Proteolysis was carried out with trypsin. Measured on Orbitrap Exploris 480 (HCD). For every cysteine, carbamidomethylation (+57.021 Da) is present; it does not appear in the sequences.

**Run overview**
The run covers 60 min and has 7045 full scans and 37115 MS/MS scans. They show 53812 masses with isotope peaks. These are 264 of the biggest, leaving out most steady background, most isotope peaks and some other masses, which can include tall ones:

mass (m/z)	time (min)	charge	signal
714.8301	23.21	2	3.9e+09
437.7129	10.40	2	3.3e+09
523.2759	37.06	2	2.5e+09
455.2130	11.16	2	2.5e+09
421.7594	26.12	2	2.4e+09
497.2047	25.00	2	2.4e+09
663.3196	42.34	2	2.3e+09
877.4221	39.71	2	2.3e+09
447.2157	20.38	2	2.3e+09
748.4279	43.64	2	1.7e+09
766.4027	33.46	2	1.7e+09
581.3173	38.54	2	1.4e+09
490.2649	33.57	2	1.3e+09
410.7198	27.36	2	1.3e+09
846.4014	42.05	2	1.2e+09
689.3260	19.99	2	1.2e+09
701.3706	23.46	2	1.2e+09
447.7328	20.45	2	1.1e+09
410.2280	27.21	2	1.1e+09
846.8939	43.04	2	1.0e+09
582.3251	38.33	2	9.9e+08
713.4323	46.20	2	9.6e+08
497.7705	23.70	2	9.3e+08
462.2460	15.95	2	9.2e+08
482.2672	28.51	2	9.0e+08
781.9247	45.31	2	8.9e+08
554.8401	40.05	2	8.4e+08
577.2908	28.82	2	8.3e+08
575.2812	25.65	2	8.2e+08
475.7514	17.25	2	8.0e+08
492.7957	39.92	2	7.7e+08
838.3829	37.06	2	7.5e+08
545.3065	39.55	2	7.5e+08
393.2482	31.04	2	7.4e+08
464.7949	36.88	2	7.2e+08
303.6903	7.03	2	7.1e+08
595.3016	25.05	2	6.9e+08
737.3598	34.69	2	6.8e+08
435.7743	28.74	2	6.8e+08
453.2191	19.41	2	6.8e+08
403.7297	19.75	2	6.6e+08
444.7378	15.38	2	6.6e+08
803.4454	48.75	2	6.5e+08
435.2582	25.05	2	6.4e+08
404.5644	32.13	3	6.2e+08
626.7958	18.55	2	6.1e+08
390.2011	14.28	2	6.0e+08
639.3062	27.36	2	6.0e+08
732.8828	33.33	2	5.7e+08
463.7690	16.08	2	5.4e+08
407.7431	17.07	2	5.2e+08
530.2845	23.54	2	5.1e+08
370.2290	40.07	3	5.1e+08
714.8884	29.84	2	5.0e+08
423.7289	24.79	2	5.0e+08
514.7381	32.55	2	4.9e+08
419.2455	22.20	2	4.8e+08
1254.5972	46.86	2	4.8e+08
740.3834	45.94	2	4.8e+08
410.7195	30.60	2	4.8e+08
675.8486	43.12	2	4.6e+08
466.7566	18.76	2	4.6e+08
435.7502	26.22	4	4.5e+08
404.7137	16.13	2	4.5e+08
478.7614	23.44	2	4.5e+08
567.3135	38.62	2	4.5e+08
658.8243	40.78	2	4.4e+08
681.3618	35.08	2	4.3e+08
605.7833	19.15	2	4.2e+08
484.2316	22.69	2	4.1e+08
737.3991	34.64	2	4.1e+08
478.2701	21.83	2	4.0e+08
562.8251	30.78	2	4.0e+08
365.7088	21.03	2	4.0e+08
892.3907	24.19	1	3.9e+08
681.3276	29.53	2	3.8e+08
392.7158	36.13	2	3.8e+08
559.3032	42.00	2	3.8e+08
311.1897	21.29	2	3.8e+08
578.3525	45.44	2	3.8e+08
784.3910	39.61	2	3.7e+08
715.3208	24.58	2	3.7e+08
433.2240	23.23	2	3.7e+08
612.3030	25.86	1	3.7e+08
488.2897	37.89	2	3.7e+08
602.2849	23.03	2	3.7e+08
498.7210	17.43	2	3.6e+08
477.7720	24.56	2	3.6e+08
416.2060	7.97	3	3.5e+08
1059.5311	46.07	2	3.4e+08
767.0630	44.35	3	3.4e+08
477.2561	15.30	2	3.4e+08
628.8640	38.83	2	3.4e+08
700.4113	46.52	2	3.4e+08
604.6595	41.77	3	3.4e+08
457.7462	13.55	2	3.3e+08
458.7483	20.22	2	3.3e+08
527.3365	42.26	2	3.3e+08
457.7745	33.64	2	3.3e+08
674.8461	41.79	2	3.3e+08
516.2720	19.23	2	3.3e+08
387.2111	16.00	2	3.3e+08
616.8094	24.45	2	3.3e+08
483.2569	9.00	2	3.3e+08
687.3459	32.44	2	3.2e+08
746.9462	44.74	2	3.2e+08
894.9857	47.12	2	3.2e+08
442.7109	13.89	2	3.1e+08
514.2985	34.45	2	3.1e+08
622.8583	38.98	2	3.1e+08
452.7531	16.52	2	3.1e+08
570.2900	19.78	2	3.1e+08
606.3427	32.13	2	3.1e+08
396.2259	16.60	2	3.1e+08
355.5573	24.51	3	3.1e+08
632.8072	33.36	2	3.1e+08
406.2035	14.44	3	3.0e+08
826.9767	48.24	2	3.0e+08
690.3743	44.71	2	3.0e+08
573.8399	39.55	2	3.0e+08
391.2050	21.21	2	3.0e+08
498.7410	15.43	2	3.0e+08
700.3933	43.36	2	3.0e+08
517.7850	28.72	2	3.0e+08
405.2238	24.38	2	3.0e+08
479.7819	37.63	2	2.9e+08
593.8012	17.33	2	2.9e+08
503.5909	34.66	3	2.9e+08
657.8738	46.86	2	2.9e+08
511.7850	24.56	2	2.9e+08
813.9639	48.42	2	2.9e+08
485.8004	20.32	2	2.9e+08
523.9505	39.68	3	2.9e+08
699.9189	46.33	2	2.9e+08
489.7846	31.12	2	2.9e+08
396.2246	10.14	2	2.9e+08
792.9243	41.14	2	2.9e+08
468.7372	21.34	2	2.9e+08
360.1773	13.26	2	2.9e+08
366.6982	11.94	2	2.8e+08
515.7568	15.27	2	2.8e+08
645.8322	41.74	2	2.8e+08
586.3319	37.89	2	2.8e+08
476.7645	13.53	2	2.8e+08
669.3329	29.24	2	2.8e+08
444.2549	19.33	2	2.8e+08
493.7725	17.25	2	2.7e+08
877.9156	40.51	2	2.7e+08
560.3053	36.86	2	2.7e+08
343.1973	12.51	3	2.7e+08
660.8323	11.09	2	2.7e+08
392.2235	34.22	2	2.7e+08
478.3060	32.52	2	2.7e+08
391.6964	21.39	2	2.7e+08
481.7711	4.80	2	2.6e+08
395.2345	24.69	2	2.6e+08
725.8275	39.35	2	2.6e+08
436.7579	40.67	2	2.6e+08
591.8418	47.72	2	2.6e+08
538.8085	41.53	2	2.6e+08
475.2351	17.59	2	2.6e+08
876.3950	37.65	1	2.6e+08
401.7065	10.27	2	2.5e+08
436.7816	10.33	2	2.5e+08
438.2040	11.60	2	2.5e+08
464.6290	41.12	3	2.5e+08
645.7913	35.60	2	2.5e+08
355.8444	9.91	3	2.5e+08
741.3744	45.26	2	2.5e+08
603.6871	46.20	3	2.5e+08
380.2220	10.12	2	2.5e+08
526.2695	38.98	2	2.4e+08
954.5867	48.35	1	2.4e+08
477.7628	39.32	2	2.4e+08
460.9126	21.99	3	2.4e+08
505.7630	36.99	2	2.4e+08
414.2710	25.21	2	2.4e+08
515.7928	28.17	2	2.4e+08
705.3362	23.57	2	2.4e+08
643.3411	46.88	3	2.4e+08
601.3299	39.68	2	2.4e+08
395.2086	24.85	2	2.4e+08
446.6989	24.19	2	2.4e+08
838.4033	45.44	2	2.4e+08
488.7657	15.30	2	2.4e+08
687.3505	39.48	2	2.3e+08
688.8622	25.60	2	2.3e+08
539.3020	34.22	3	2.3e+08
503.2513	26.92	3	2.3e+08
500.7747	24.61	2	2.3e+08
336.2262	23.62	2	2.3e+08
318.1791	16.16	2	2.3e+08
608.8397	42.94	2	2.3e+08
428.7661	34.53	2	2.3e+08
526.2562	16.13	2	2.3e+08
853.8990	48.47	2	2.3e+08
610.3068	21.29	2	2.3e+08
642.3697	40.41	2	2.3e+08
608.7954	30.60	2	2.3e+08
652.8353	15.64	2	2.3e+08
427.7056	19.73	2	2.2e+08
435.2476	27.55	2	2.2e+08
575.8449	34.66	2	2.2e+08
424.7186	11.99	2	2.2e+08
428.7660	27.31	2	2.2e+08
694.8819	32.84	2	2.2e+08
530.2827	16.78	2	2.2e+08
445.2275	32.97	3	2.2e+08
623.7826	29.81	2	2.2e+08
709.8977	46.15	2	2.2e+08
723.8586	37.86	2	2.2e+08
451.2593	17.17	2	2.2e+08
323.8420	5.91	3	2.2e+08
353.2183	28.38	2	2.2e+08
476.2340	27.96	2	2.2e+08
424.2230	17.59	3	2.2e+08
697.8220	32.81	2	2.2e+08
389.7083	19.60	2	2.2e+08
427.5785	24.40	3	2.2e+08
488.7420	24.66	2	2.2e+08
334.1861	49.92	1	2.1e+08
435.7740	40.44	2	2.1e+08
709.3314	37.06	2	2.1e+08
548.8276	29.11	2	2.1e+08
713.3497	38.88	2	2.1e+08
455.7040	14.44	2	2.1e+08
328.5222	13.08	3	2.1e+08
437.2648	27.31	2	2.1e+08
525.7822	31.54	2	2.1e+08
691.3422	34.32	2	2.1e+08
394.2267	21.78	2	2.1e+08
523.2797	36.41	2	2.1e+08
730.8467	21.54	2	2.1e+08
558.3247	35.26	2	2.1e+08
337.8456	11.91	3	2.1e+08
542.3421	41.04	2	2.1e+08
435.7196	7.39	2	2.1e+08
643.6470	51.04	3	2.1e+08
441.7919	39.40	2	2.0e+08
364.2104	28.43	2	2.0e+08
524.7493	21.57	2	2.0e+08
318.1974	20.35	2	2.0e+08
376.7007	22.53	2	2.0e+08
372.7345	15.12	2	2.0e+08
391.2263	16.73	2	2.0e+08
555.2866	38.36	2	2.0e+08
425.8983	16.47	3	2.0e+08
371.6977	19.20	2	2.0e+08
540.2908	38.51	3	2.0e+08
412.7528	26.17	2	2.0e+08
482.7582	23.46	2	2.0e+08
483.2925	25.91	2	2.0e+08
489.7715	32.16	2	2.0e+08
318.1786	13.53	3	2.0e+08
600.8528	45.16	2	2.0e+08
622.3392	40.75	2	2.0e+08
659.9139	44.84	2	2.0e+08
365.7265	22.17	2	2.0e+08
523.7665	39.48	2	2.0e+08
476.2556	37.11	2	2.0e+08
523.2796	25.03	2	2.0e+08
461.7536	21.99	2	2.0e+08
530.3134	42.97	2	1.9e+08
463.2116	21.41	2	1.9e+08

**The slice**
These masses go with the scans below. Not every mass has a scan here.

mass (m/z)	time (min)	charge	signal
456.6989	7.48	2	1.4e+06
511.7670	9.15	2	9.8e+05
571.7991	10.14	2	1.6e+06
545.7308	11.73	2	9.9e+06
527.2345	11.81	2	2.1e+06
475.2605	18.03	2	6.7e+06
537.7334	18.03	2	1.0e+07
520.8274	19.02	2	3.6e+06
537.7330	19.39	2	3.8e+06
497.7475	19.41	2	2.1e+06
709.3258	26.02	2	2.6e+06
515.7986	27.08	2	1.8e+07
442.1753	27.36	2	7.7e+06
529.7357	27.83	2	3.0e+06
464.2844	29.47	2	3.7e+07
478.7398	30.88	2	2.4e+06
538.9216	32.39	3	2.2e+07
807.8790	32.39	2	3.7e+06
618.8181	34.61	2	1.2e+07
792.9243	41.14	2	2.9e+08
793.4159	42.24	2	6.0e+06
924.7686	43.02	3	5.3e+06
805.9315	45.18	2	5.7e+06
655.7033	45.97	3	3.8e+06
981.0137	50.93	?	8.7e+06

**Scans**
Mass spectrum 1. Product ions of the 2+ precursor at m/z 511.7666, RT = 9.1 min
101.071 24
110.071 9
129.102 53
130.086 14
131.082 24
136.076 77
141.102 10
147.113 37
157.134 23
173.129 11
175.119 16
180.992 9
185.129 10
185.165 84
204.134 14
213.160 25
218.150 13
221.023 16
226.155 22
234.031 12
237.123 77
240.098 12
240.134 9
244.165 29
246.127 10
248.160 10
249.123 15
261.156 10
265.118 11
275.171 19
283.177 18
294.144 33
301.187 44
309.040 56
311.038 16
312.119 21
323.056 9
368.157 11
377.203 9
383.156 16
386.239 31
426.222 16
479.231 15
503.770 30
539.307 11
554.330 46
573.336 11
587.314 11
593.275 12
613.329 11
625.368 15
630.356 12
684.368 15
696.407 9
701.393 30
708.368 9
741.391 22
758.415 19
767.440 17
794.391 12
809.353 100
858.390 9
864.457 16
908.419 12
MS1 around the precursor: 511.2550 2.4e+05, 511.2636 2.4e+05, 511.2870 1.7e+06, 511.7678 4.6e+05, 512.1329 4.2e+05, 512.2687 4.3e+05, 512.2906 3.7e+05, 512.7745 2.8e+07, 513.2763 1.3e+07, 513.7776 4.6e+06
Peak identities: none made
Best candidate: unknown

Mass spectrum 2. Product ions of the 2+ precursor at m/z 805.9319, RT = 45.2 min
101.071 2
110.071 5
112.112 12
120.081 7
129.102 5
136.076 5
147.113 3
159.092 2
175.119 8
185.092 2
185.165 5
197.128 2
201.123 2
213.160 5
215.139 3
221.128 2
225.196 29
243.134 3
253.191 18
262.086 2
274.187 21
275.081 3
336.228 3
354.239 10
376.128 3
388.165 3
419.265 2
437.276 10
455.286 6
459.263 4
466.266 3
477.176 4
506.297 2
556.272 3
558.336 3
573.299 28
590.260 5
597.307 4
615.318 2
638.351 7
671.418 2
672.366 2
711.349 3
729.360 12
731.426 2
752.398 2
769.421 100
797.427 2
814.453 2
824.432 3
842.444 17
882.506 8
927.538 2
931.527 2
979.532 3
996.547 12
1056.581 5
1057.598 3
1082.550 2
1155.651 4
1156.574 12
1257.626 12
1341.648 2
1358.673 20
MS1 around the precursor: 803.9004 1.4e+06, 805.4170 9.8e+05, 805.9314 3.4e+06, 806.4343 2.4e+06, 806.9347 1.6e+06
Peak identities:
y1+ 175.12
y2+ 274.19
y5+ 573.30
y6+ 672.37
y7+ 769.42
y8+ 882.51
y9+ 996.55
y10+ 1156.57
y11+ 1257.63
y12+ 1358.67
b2+ 253.19
b3+ 354.24
b4+ 455.29
b5+ 615.32
b6+ 729.36
b7+ 842.44
y5-NH3+ 556.27
y7-NH3+ 752.40
y12-NH3+ 1341.65
b3-H2O+ 336.23
b4-H2O+ 437.28
b5-H2O+ 597.31
b6-H2O+ 711.35
b7-H2O+ 824.43
a1+ 112.11
a2+ 225.20
a7+ 814.45
int(PS) 185.09
int(PV) 197.13
int(LT) 215.14
int(TC) 262.09
int(CN) 275.08
int(TCN) 376.13
int(CNI) 388.17
int(TTCN) 477.18
Best candidate: [+26.0157]-LLTTCNIPVPSDVR
Confidence: 0.80
Could also be: other (0.20)

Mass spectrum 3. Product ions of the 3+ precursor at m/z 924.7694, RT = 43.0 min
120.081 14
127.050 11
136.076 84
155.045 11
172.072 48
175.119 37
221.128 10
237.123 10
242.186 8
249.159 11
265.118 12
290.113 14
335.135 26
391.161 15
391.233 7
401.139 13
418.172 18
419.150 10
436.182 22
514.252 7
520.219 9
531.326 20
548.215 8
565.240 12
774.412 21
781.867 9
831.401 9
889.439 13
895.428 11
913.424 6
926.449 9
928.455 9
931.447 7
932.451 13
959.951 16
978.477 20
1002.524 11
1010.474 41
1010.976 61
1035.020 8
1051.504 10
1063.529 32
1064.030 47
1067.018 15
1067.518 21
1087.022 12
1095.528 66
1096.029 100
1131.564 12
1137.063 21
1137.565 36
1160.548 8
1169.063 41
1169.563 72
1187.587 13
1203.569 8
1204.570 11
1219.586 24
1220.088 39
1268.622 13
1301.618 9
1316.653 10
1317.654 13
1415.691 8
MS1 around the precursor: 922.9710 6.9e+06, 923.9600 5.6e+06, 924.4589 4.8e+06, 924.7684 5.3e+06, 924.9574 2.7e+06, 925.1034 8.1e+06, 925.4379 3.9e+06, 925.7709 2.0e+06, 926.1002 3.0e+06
Peak identities:
y1+ 175.12
y4+ 531.33
y6+ 774.41
y7+ 889.44
y8+ 1002.52
y9+ 1131.56
y10+ 1268.62
y11+ 1415.69
y12++ 781.87
y13++ 831.40
y14++ 895.43
y15++ 959.95
y16++ 1010.47
y17++ 1067.02
y18++ 1095.53
y19++ 1169.06
y20++ 1219.59
b2+ 172.07
b3+ 335.14
b4+ 436.18
y16-CH4SO++ 978.48
y17-CH4SO++ 1035.02
y18-CH4SO++ 1063.53
y18-NH3++ 1087.02
y19-CH4SO++ 1137.06
y19-NH3++ 1160.55
y20-CH4SO++ 1187.59
b2-NH3+ 155.05
b4-H2O+ 418.17
b5-H2O+ 565.24
int(YT-CO) 237.12
int(KI) 242.19
int(YT) 265.12
immonium F 120.08
immonium Y 136.08
y16++ M+1 1010.98
y18-CH4SO++ M+1 1064.03
y17++ M+1 1067.52
y18++ M+1 1096.03
y19-CH4SO++ M+1 1137.57
y19++ M+1 1169.56
y20++ M+1 1220.09
Best candidate: GNYTFGLTEQVM[+15.9949]FHEIDQDKIDR
Confidence: 0.99

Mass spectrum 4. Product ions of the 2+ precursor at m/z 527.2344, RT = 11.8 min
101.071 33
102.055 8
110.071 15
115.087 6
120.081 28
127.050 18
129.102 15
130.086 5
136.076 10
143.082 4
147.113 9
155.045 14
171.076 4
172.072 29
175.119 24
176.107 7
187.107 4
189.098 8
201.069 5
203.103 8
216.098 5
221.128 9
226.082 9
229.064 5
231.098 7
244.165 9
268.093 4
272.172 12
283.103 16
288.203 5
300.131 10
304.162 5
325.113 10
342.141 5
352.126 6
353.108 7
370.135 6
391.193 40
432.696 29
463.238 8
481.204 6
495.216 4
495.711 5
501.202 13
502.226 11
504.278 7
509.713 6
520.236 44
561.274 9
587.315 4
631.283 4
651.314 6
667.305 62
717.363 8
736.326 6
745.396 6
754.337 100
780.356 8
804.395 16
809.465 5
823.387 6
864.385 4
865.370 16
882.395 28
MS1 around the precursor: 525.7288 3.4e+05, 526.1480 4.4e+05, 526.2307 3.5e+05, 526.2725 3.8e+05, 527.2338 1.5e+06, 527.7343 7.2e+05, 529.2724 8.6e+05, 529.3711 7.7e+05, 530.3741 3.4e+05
Peak identities:
y1+ 175.12
y2+ 304.16
y3+ 391.19
y4+ 520.24
y5+ 667.31
y6+ 754.34
y7+ 882.40
b2+ 172.07
b3+ 300.13
y4-H2O+ 502.23
y6-H2O+ 736.33
y7-H2O+ 864.39
y7-NH3+ 865.37
y7-H2O++ 432.70
b2-NH3+ 155.05
b3-NH3+ 283.10
b4-NH3+ 370.14
int(QS) 216.10
immonium Q 101.07
immonium E 102.06
immonium F 120.08
Best candidate: GNQSFESER
Confidence: 0.99

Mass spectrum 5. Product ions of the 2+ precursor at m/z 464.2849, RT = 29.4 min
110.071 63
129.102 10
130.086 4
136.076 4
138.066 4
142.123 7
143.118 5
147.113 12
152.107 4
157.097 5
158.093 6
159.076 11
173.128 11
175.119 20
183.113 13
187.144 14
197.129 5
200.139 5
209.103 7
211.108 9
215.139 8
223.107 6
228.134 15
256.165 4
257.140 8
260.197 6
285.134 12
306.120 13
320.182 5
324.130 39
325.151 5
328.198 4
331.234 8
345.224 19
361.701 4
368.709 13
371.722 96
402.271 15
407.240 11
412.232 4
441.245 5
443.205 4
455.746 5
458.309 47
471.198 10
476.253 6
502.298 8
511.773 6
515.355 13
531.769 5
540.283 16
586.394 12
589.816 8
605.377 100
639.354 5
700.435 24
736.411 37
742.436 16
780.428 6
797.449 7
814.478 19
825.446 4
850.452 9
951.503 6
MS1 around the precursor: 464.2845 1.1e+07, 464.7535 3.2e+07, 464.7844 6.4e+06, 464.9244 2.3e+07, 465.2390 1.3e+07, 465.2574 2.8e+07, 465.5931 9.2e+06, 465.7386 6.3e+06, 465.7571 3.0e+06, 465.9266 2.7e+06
Peak identities:
y1+ 147.11
y2+ 260.20
y3+ 331.23
y4+ 402.27
y5+ 515.36
y6+ 586.39
y7+ 700.44
y8+ 814.48
b2+ 228.13
y1-H2O+ 129.10
y1-NH3+ 130.09
y8-NH3+ 797.45
b2-NH3+ 211.11
b3-NH3+ 325.15
a2+ 200.14
Best candidate: LNNALAAIK
Confidence: 0.99
Probably mixed in: DAHFIGLR/2 at m/z 464.75, with y1+ 175.12, b3+ 324.13, y3+ 345.22, y4+ 458.31, b4+ 471.20, y5+ 605.38, y6+ 742.44

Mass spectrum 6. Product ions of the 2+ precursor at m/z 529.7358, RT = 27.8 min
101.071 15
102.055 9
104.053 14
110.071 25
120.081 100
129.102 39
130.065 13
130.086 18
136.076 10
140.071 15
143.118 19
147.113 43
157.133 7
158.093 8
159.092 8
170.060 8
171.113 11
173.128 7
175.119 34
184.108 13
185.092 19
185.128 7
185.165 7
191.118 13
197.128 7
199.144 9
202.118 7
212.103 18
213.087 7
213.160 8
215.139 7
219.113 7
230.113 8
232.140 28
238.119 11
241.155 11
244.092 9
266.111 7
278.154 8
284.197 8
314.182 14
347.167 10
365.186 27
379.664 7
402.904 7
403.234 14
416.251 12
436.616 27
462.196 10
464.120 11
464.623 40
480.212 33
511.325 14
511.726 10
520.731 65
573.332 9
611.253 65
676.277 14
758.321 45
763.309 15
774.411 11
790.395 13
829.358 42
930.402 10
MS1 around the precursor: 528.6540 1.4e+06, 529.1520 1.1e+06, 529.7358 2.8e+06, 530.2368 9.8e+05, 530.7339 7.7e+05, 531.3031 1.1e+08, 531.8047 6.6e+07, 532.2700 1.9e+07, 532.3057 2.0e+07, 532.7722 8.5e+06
Peak identities:
y1+ 147.11
y2+ 278.15
y3+ 365.19
y4+ 480.21
y5+ 611.25
y6+ 758.32
y6++ 379.66
y7+ 829.36
y8+ 930.40
b2+ 230.11
y1-H2O+ 129.10
y1-NH3+ 130.09
b2-H2O+ 212.10
b2-NH3+ 213.09
b6-H2O+ 676.28
b7-H2O+ 763.31
a1+ 101.07
a2+ 202.12
prec-H2O++ 520.73
int(AF-CO) 191.12
int(AF) 219.11
immonium M 104.05
immonium F 120.08
Best candidate: QTAFMDSMK
Confidence: 0.99

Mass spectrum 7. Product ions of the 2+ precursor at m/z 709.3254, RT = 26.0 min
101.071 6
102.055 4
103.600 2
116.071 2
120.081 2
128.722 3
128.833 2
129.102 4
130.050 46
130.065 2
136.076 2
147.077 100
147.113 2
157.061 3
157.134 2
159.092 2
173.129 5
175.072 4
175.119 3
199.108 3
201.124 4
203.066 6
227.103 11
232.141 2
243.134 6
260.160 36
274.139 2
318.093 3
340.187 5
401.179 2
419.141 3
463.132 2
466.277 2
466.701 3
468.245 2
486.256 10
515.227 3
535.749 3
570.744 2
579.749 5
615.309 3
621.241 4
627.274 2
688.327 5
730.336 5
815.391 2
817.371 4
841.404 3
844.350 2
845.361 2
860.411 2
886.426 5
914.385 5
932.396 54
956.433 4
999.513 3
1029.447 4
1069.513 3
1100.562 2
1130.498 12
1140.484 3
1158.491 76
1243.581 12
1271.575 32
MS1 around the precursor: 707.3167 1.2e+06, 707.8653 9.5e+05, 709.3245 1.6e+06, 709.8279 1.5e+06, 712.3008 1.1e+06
Peak identities: none made
Best candidate: unassigned

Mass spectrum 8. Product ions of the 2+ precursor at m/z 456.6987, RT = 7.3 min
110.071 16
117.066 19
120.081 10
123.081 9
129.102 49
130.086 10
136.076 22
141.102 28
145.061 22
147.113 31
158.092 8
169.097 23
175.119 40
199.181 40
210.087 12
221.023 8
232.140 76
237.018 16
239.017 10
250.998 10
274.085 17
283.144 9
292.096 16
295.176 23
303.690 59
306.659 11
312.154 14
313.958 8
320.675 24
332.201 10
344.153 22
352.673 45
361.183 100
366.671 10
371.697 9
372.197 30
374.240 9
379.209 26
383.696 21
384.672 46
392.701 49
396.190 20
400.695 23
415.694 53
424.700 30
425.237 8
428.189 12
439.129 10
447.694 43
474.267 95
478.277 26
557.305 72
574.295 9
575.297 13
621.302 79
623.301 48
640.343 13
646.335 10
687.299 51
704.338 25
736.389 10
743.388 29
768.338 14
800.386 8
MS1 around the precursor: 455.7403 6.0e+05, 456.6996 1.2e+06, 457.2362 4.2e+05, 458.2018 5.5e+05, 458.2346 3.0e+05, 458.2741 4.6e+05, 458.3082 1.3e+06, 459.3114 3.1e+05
Peak identities:
y1+ 175.12
y2+ 232.14
y3+ 361.18
y4+ 474.27
y5+ 621.30
y6+ 768.34
y6++ 384.67
y7++ 428.19
b2+ 145.06
b3+ 292.10
b4+ 439.13
y1-NH3+ 158.09
y3-NH3+ 344.15
y5-CH4SO+ 557.31
y6-CH4SO+ 704.34
y6-CH4SO++ 352.67
y7-CH4SO++ 396.19
b3-H2O+ 274.09
a2+ 117.07
prec-CH4SO++ 424.70
prec-H2O++ 447.69
Best candidate: GSM[+15.9949]M[+15.9949]IEGR
Confidence: 0.99

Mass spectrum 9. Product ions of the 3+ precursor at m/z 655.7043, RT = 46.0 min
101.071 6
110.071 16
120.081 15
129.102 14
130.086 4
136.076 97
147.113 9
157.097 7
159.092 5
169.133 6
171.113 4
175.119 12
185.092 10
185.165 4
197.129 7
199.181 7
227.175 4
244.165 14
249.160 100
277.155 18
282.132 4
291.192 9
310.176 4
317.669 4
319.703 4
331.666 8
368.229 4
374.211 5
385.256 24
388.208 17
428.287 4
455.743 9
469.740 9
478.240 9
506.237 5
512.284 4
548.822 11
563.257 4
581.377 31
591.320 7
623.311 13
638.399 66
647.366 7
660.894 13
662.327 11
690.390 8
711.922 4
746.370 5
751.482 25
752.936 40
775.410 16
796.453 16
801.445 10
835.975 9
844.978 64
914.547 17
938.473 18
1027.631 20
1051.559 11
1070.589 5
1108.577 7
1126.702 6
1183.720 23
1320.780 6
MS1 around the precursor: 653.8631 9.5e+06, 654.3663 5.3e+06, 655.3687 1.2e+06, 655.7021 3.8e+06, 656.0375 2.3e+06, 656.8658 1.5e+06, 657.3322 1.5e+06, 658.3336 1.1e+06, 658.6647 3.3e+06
Peak identities:
y1+ 175.12
y3+ 385.26
y5+ 581.38
y5++ 291.19
y6+ 638.40
y6++ 319.70
y7+ 751.48
y8+ 914.55
y9+ 1027.63
y10+ 1126.70
y11+ 1183.72
y12+ 1320.78
y12++ 660.89
y14++ 752.94
y15++ 796.45
y16++ 844.98
b2+ 277.16
b3+ 374.21
b9+ 938.47
b9++ 469.74
b10+ 1051.56
y3-NH3+ 368.23
y16-H2O++ 835.98
a2+ 249.16
int(GV-CO) 129.10
int(GV) 157.10
int(PV-CO) 169.13
int(LG) 171.11
int(PS) 185.09
int(PV) 197.13
int(PSHGV) 478.24
int(PSPSH) 506.24
int(PSPSHG) 563.26
immonium H 110.07
immonium Y 136.08
Best candidate: YIPSPSHGVLYLGPVPLR
Confidence: 0.99

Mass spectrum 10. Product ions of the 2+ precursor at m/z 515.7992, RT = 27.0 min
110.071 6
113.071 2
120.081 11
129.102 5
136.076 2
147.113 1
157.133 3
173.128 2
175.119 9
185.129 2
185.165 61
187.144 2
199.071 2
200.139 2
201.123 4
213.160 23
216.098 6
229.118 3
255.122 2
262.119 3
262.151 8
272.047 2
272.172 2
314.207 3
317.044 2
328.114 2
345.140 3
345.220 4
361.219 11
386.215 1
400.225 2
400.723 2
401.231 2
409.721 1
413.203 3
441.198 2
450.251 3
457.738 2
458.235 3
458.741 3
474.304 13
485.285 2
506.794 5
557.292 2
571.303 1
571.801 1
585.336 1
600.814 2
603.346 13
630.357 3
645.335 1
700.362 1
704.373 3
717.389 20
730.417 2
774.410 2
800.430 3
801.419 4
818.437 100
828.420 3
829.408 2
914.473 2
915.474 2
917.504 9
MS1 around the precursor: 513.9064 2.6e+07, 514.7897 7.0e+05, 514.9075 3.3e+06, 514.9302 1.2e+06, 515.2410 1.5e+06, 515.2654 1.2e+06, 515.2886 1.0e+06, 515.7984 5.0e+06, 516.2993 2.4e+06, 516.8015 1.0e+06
Peak identities:
y1+ 175.12
y2+ 262.15
y3+ 361.22
y4+ 474.30
y5+ 603.35
y6+ 717.39
y7+ 818.44
y7++ 409.72
y8+ 917.50
b2+ 213.16
b3+ 314.21
b5+ 557.29
y5-H2O+ 585.34
y6-NH3+ 700.36
y7-H2O+ 800.43
y8-H2O++ 450.25
a2+ 185.17
prec-H2O++ 506.79
int(VT-CO) 173.13
int(VT) 201.12
int(TN) 216.10
int(TNE) 345.14
Best candidate: LVTNELVSR
Confidence: 0.99

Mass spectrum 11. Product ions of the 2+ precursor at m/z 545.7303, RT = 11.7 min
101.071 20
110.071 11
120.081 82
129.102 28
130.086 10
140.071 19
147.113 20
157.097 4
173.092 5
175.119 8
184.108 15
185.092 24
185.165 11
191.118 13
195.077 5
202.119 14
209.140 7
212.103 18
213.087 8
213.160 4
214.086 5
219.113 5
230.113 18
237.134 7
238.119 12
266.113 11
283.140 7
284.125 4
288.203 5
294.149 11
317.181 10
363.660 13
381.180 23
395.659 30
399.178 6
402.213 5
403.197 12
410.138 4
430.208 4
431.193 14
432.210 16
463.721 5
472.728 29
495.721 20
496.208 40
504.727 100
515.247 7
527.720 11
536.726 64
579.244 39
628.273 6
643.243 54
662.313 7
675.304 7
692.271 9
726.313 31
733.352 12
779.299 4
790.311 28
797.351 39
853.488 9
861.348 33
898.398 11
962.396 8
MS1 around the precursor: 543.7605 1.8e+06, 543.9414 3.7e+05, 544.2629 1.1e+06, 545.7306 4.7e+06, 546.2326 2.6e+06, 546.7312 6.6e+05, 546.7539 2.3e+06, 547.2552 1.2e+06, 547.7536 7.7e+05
Against scan 6, the neutral mass is about 31.99 Da heavier. Recurring here: that scan's b2+ and y1+. Shifted by that mass, divided by the ion's charge: that scan's y5+ to 643.24, y6+ to 790.31, y6++ to 395.66, y7+ to 861.35, y8+ to 962.40.
Peak identities:
y1+ 147.11
y2+ 294.15
y3+ 381.18
y4+ 496.21
y5+ 643.24
y6+ 790.31
y6++ 395.66
y7+ 861.35
y8+ 962.40
b2+ 230.11
y1-H2O+ 129.10
y1-NH3+ 130.09
y3-CH4SO+ 317.18
y4-CH4SO+ 432.21
y5-CH4SO+ 579.24
y6-CH4SO+ 726.31
y6-CH4SO++ 363.66
y7-CH4SO+ 797.35
y8-CH4SO+ 898.40
b2-H2O+ 212.10
b2-NH3+ 213.09
b3-H2O+ 283.14
b3-NH3+ 284.13
b4-H2O+ 430.21
b4-NH3+ 431.19
b6-H2O+ 692.27
b7-H2O+ 779.30
a1+ 101.07
a2+ 202.12
prec-H2O++ 536.73
int(TA) 173.09
int(AF-CO) 191.12
int(AF) 219.11
int(FM[+15.9949]D) 410.14
immonium F 120.08
Best candidate: QTAFM[+15.9949]DSM[+15.9949]K
Confidence: 0.99

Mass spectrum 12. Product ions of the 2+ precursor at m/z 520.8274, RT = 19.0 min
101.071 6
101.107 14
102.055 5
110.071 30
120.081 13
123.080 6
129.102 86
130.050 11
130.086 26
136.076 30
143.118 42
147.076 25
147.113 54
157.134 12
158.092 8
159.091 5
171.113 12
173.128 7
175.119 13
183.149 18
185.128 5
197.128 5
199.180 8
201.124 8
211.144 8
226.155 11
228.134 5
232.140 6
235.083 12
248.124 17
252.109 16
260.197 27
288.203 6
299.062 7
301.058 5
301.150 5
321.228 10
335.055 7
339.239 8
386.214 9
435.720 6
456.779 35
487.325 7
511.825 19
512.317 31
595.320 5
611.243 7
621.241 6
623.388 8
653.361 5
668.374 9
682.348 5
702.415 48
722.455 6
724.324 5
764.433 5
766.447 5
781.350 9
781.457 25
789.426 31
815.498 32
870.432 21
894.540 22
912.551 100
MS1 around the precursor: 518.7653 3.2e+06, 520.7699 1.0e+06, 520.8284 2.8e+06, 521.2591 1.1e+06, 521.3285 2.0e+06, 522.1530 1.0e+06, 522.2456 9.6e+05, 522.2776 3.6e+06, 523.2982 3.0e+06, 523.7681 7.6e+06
Peak identities:
y1+ 147.11
y2+ 260.20
y5+ 487.33
y7+ 702.42
y8+ 815.50
y9+ 912.55
y9++ 456.78
b2+ 226.16
b3+ 339.24
b7+ 668.37
b8+ 781.46
b9+ 894.54
y1-H2O+ 129.10
y1-NH3+ 130.09
b3-H2O+ 321.23
b8-NH3+ 764.43
a1+ 101.11
prec-H2O++ 511.83
prec-NH3++ 512.32
int(GL-CO) 143.12
int(GL) 171.11
int(IS-CO) 173.13
int(PI-CO) 183.15
int(IS) 201.12
int(PI) 211.14
int(GGL) 228.13
immonium Q 101.07
Best candidate: KPISQGGLLK
Confidence: 0.99

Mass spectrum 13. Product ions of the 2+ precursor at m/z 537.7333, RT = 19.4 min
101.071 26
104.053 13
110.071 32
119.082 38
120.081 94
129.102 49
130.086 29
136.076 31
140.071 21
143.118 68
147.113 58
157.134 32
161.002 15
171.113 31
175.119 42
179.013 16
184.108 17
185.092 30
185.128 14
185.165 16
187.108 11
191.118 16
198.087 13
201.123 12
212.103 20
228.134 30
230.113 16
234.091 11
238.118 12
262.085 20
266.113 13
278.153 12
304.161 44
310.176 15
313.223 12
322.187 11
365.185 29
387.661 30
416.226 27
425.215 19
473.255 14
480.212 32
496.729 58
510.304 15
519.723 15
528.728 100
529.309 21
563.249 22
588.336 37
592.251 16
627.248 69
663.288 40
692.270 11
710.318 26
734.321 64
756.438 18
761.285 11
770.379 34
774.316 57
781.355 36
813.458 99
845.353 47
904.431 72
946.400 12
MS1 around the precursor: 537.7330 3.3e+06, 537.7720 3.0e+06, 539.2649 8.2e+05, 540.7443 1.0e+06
Relative to scan 11, the neutral mass is about 15.99 Da lighter. The peaks in common include scan 11's b2+ and y1+. Moved by the same mass: that scan's y2+ to 278.15, y3+ to 365.19, y4+ to 480.21, y5+ to 627.25, y6+ to 774.32.
Peak identities:
y1+ 147.11
y2+ 278.15
y3+ 365.19
y4+ 480.21
y5+ 627.25
y6+ 774.32
y6++ 387.66
y7+ 845.35
y8+ 946.40
b2+ 230.11
y1-H2O+ 129.10
y1-NH3+ 130.09
y5-CH4SO+ 563.25
y6-CH4SO+ 710.32
y7-CH4SO+ 781.36
b2-H2O+ 212.10
b6-H2O+ 692.27
a1+ 101.07
prec-H2O++ 528.73
immonium M 104.05
immonium F 120.08
Best candidate: QTAFM[+15.9949]DSMK
Confidence: 0.99

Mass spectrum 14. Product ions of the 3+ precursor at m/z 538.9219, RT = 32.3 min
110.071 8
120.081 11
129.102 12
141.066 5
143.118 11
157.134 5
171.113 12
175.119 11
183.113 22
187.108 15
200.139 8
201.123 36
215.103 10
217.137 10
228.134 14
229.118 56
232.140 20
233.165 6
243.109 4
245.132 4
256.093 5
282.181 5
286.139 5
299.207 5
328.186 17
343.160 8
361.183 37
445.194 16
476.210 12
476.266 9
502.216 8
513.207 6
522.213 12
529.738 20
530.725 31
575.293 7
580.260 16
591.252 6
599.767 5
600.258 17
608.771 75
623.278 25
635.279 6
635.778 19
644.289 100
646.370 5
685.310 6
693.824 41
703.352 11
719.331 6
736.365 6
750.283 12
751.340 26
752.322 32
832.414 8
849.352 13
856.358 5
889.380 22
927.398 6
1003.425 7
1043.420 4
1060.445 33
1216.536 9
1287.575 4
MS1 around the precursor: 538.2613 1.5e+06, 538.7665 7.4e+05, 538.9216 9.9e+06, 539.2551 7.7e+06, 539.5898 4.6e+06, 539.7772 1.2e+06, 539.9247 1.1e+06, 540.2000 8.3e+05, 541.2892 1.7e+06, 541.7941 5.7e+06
Peak identities:
y1+ 175.12
y2+ 232.14
y3+ 361.18
y4+ 476.21
y5+ 623.28
y6+ 752.32
y7+ 889.38
y7++ 445.19
y8+ 1003.43
y8++ 502.22
y9+ 1060.45
y9++ 530.73
y10++ 580.26
y11+ 1216.54
y11++ 608.77
y12+ 1287.58
y12++ 644.29
y13++ 693.82
y14++ 751.34
b2+ 229.12
b3+ 328.19
y9-NH3+ 1043.42
y9-NH3++ 522.21
y11-H2O++ 599.77
y11-NH3++ 600.26
y12-H2O++ 635.28
y12-NH3++ 635.78
y13-NH3++ 685.31
a2+ 201.12
int(VA-CO) 143.12
int(VA) 171.11
int(DV-CO) 187.11
int(DV) 215.10
int(VAG) 228.13
int(DVA) 286.14
int(DVAG) 343.16
immonium H 110.07
immonium F 120.08
Best candidate: LDVAGVGNHEFDEGR
Confidence: 0.99

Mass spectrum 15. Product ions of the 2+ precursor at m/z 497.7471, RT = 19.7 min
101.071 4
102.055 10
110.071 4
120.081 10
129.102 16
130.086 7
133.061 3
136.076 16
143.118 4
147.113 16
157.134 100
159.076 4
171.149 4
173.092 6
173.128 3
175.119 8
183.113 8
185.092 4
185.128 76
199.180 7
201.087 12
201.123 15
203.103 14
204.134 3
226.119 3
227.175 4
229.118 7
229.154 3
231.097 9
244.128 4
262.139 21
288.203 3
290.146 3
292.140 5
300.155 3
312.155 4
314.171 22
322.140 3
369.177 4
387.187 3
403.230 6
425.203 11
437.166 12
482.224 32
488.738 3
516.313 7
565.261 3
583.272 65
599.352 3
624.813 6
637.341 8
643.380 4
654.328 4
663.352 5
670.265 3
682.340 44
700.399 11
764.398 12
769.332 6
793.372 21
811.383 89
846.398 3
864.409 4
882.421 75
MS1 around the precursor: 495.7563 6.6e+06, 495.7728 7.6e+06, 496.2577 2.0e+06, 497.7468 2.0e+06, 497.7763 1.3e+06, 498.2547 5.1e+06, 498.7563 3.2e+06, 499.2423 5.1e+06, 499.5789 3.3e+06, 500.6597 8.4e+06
Peak identities:
y2+ 290.15
y3+ 403.23
y4+ 516.31
y5+ 663.35
y6+ 764.40
b2+ 231.10
y5-CH4SO+ 599.35
y6-CH4SO+ 700.40
a2+ 203.10
prec-H2O++ 488.74
immonium E 102.06
Best candidate: TETM[+15.9949]ILRD
Confidence: 0.80
Could also be: other (0.20)

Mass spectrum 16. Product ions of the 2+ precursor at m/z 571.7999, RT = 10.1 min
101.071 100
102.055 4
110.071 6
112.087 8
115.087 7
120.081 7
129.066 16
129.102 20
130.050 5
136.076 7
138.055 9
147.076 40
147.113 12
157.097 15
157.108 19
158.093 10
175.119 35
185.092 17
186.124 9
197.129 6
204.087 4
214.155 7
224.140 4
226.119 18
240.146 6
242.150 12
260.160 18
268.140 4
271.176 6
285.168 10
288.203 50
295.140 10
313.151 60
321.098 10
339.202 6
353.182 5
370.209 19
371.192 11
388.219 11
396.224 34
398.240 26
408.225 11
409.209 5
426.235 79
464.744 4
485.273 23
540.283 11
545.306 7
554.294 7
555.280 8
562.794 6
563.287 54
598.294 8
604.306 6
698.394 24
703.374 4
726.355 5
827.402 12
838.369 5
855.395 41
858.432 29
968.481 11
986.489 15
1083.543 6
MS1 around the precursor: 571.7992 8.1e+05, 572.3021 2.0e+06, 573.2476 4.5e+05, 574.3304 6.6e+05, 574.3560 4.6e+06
Peak identities:
y1+ 175.12
y2+ 288.20
y4+ 545.31
y7+ 858.43
y8+ 986.49
b2+ 285.17
b5+ 598.29
b6+ 726.36
b7+ 855.40
b8+ 968.48
y1-H2O+ 157.11
y1-NH3+ 158.09
y2-NH3+ 271.18
b2-NH3+ 268.14
b7-NH3+ 838.37
a7+ 827.40
prec-H2O++ 562.79
prec-NH3++ 563.29
int(QPS-H2O) 295.14
int(QPS) 313.15
int(QEL-H2O) 353.18
int(QEL) 371.19
immonium Q 101.07
immonium E 102.06
immonium R-NH3 112.09
Best candidate: RQPSEQELR
Confidence: 0.99

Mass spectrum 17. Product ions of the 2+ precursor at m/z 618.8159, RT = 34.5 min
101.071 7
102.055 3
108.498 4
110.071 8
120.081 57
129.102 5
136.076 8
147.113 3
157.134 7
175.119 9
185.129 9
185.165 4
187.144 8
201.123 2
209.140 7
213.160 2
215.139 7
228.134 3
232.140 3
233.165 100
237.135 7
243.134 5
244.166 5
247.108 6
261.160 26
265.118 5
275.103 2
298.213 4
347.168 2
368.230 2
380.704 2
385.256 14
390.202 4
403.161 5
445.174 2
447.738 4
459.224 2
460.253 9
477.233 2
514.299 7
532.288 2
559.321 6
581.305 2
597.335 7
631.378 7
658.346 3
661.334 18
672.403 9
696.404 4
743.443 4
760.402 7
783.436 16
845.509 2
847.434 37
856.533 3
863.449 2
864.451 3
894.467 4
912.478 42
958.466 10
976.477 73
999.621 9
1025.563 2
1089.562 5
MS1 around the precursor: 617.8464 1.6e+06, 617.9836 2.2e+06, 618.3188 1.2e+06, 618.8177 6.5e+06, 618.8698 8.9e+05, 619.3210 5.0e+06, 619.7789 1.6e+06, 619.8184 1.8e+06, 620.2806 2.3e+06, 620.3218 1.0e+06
Peak identities:
y1+ 175.12
y3+ 385.26
y4+ 514.30
y5+ 661.33
y6+ 760.40
y6++ 380.70
y7+ 847.43
y8+ 976.48
y9+ 1089.56
b2+ 261.16
b3+ 390.20
b4+ 477.23
y3-NH3+ 368.23
y5-CH4SO+ 597.34
y6-CH4SO+ 696.40
y7-CH4SO+ 783.44
y8-CH4SO+ 912.48
y8-H2O+ 958.47
y9-CH4SO+ 1025.56
b4-H2O+ 459.22
a2+ 233.17
int(IE-CO) 215.14
int(IE) 243.13
immonium E 102.06
immonium F 120.08
Best candidate: FIESVM[+15.9949]EPLR
Confidence: 0.99

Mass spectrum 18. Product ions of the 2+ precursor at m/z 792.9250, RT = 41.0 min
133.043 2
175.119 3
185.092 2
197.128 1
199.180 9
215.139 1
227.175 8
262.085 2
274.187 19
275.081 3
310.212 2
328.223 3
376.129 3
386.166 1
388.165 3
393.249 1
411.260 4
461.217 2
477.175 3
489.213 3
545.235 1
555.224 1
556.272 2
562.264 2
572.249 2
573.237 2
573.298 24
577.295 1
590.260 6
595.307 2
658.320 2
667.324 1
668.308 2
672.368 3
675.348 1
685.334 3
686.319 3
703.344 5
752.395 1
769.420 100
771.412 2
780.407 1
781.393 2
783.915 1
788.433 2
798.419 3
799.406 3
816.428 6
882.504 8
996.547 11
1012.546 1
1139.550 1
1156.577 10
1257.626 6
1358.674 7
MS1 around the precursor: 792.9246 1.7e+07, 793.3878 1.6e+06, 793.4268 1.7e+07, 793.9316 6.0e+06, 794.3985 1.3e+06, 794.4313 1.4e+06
Peak identities:
y1+ 175.12
y2+ 274.19
y5+ 573.30
y6+ 672.37
y7+ 769.42
y8+ 882.50
y9+ 996.55
y10+ 1156.58
y11+ 1257.63
y12+ 1358.67
b2+ 227.18
b3+ 328.22
b6+ 703.34
b7+ 816.43
b9+ 1012.55
y5-NH3+ 556.27
y7-NH3+ 752.40
y10-NH3+ 1139.55
b3-H2O+ 310.21
b4-H2O+ 411.26
b6-H2O+ 685.33
b6-NH3+ 686.32
b7-H2O+ 798.42
b7-NH3+ 799.41
a2+ 199.18
a6+ 675.35
a7+ 788.43
prec-H2O++ 783.92
int(PS) 185.09
int(PV) 197.13
int(LT) 215.14
int(TC) 262.09
int(CN) 275.08
int(TCN) 376.13
int(CNI) 388.17
int(TTCN) 477.18
int(TCNI) 489.21
int(PVPSDV) 595.31
immonium C(cam) 133.04
Best candidate: LLTTCNIPVPSDVR
Confidence: 0.99

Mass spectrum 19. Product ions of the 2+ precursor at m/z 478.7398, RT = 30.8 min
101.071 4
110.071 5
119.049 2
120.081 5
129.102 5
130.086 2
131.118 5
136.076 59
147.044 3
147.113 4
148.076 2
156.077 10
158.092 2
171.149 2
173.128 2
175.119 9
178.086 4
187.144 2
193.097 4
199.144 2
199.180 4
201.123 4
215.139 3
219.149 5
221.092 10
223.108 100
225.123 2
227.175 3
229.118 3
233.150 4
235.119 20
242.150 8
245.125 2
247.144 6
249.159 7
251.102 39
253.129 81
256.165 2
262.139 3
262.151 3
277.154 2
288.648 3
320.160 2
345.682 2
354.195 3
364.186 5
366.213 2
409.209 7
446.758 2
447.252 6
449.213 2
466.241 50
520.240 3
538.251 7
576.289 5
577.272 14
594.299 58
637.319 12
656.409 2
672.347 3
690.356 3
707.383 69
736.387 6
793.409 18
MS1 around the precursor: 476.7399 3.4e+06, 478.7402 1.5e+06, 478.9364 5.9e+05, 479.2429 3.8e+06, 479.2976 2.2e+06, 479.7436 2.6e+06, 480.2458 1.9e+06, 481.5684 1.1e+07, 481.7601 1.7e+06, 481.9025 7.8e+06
Peak identities:
y1+ 147.11
y2+ 262.14
y3+ 409.21
y4+ 538.25
y5+ 637.32
y6+ 736.39
y7+ 793.41
b2+ 221.09
b3+ 320.16
y1-H2O+ 129.10
y1-NH3+ 130.09
y4-H2O+ 520.24
a2+ 193.10
immonium F 120.08
immonium Y 136.08
Best candidate: YGVVEFDK
Confidence: 0.99

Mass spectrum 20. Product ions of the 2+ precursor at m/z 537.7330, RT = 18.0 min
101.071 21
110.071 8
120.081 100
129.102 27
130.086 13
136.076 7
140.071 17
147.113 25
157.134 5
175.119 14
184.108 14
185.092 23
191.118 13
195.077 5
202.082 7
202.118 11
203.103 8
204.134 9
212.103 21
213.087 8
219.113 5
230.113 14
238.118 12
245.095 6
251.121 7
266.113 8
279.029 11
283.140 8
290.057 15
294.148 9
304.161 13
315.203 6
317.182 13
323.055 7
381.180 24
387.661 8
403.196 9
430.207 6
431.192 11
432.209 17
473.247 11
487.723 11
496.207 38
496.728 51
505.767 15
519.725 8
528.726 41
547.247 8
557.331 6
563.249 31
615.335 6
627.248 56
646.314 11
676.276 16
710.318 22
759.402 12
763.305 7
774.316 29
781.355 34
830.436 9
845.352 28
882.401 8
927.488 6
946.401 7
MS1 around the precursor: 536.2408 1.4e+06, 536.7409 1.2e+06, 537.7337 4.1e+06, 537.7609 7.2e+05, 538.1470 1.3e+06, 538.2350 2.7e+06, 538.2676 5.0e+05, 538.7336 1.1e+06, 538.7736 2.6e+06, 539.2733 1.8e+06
The same precursor as scan 13. A modification may sit on another residue here, which would move the fragments between the two sites. The peaks in common include scan 13's b2+, y1+, y5+, y6+, y6++, y7+ and y8+.
Peak identities:
y1+ 147.11
y2+ 294.15
y3+ 381.18
y4+ 496.21
y5+ 627.25
y6+ 774.32
y6++ 387.66
y7+ 845.35
y8+ 946.40
b2+ 230.11
y1-H2O+ 129.10
y1-NH3+ 130.09
y3-CH4SO+ 317.18
y4-CH4SO+ 432.21
y5-CH4SO+ 563.25
y6-CH4SO+ 710.32
y7-CH4SO+ 781.36
y8-CH4SO+ 882.40
b2-H2O+ 212.10
b2-NH3+ 213.09
b3-H2O+ 283.14
b4-H2O+ 430.21
b4-NH3+ 431.19
b6-H2O+ 676.28
b7-H2O+ 763.31
a1+ 101.07
a2+ 202.12
prec-H2O++ 528.73
int(AF-CO) 191.12
int(AF) 219.11
immonium F 120.08
Best candidate: QTAFMDSM[+15.9949]K
Confidence: 0.99

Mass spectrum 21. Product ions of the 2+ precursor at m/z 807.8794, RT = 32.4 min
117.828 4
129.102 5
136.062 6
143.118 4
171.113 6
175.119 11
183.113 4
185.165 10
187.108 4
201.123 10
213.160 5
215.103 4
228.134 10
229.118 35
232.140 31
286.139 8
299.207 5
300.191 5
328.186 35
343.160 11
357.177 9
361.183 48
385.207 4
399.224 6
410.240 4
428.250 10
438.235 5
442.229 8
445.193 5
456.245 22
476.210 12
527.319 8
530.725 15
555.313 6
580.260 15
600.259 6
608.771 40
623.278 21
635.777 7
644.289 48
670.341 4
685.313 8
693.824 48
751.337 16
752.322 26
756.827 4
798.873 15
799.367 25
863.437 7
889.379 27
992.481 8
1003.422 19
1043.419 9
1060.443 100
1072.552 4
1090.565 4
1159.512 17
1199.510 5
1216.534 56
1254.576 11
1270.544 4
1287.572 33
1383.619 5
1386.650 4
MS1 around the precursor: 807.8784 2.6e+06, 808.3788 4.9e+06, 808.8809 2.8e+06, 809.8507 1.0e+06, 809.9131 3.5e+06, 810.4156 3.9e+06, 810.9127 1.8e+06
The same neutral mass as scan 14, in a different charge state and at about the same time. Recurring here: scan 14's y9++, y10++, y11+, y11++, y12+, y12++, y13++ and y14++.
Peak identities:
y1+ 175.12
y2+ 232.14
y3+ 361.18
y4+ 476.21
y5+ 623.28
y6+ 752.32
y7+ 889.38
y7++ 445.19
y8+ 1003.42
y9+ 1060.44
y9++ 530.73
y10+ 1159.51
y10++ 580.26
y11+ 1216.53
y11++ 608.77
y12+ 1287.57
y12++ 644.29
y13+ 1386.65
y13++ 693.82
y14++ 751.34
b2+ 229.12
b3+ 328.19
b4+ 399.22
b5+ 456.25
b6+ 555.31
b9+ 863.44
b10+ 992.48
b12+ 1254.58
b13+ 1383.62
y9-NH3+ 1043.42
y11-NH3+ 1199.51
y11-NH3++ 600.26
y12-NH3+ 1270.54
y12-NH3++ 635.78
y13-NH3++ 685.31
b5-H2O+ 438.24
a2+ 201.12
a3+ 300.19
a5+ 428.25
a6+ 527.32
prec-H2O++ 798.87
prec-NH3++ 799.37
int(VA-CO) 143.12
int(VA) 171.11
int(DV-CO) 187.11
int(DV) 215.10
int(VAG) 228.13
int(DVA) 286.14
int(DVAG) 343.16
Best candidate: LDVAGVGNHEFDEGR
Confidence: 0.99

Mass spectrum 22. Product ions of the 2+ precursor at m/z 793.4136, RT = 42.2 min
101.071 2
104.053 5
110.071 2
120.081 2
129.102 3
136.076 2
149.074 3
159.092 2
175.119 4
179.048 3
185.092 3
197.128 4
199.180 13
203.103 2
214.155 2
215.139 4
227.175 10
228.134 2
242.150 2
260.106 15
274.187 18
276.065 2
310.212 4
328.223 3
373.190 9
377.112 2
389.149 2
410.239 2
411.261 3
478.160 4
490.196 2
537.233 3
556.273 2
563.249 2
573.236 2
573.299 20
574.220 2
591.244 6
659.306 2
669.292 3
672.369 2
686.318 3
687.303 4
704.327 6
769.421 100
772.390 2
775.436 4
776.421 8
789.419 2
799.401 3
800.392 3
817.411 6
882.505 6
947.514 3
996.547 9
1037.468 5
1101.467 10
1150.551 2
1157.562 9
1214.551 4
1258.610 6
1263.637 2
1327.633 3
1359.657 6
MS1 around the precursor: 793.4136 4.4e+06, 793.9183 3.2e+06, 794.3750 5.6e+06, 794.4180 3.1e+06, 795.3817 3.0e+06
Relative to scan 18, this peptide measures about 0.98 Da heavier. Shared peaks include that scan's b2+, b3+, y1+, y2+, y5+, y6+, y7+ and y8+. Moved by the same mass: that scan's b6+ to 704.33, b7+ to 817.41, y10+ to 1157.56, y11+ to 1258.61, y12+ to 1359.66.
Peak identities:
y1+ 175.12
y2+ 274.19
y5+ 573.30
y6+ 672.37
y7+ 769.42
y8+ 882.51
y10+ 1157.56
y11+ 1258.61
y12+ 1359.66
b2+ 227.18
b3+ 328.22
b6+ 704.33
b7+ 817.41
y5-NH3+ 556.27
b3-H2O+ 310.21
b4-H2O+ 411.26
b6-H2O+ 686.32
b6-NH3+ 687.30
b7-H2O+ 799.40
b7-NH3+ 800.39
a2+ 199.18
a7+ 789.42
int(PS) 185.09
int(PV) 197.13
int(TT) 203.10
int(LT) 215.14
int(CN[+0.9840]) 276.07
int(TCN[+0.9840]) 377.11
int(CN[+0.9840]I) 389.15
int(TTCN[+0.9840]) 478.16
int(TCN[+0.9840]I) 490.20
Best candidate: LLTTCN[+0.9840]IPVPSDVR
Confidence: 0.99

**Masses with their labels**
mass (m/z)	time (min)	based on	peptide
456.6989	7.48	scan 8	GSM[+15.9949]M[+15.9949]IEGR
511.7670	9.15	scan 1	unknown
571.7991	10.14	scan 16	RQPSEQELR
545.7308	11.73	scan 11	QTAFM[+15.9949]DSM[+15.9949]K
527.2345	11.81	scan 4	GNQSFESER
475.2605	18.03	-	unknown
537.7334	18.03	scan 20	QTAFMDSM[+15.9949]K
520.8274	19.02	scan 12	KPISQGGLLK
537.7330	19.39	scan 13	QTAFM[+15.9949]DSMK
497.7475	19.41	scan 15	TETM[+15.9949]ILRD (uncertain)
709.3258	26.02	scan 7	unknown
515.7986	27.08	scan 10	LVTNELVSR
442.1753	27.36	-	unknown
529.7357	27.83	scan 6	QTAFMDSMK
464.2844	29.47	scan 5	LNNALAAIK
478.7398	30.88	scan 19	YGVVEFDK
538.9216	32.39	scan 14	LDVAGVGNHEFDEGR
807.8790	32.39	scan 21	LDVAGVGNHEFDEGR
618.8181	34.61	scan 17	FIESVM[+15.9949]EPLR
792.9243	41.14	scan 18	LLTTCNIPVPSDVR
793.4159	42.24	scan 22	LLTTCN[+0.9840]IPVPSDVR
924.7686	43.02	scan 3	GNYTFGLTEQVM[+15.9949]FHEIDQDKIDR
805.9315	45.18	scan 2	[+26.0157]-LLTTCNIPVPSDVR (uncertain)
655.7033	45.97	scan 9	YIPSPSHGVLYLGPVPLR
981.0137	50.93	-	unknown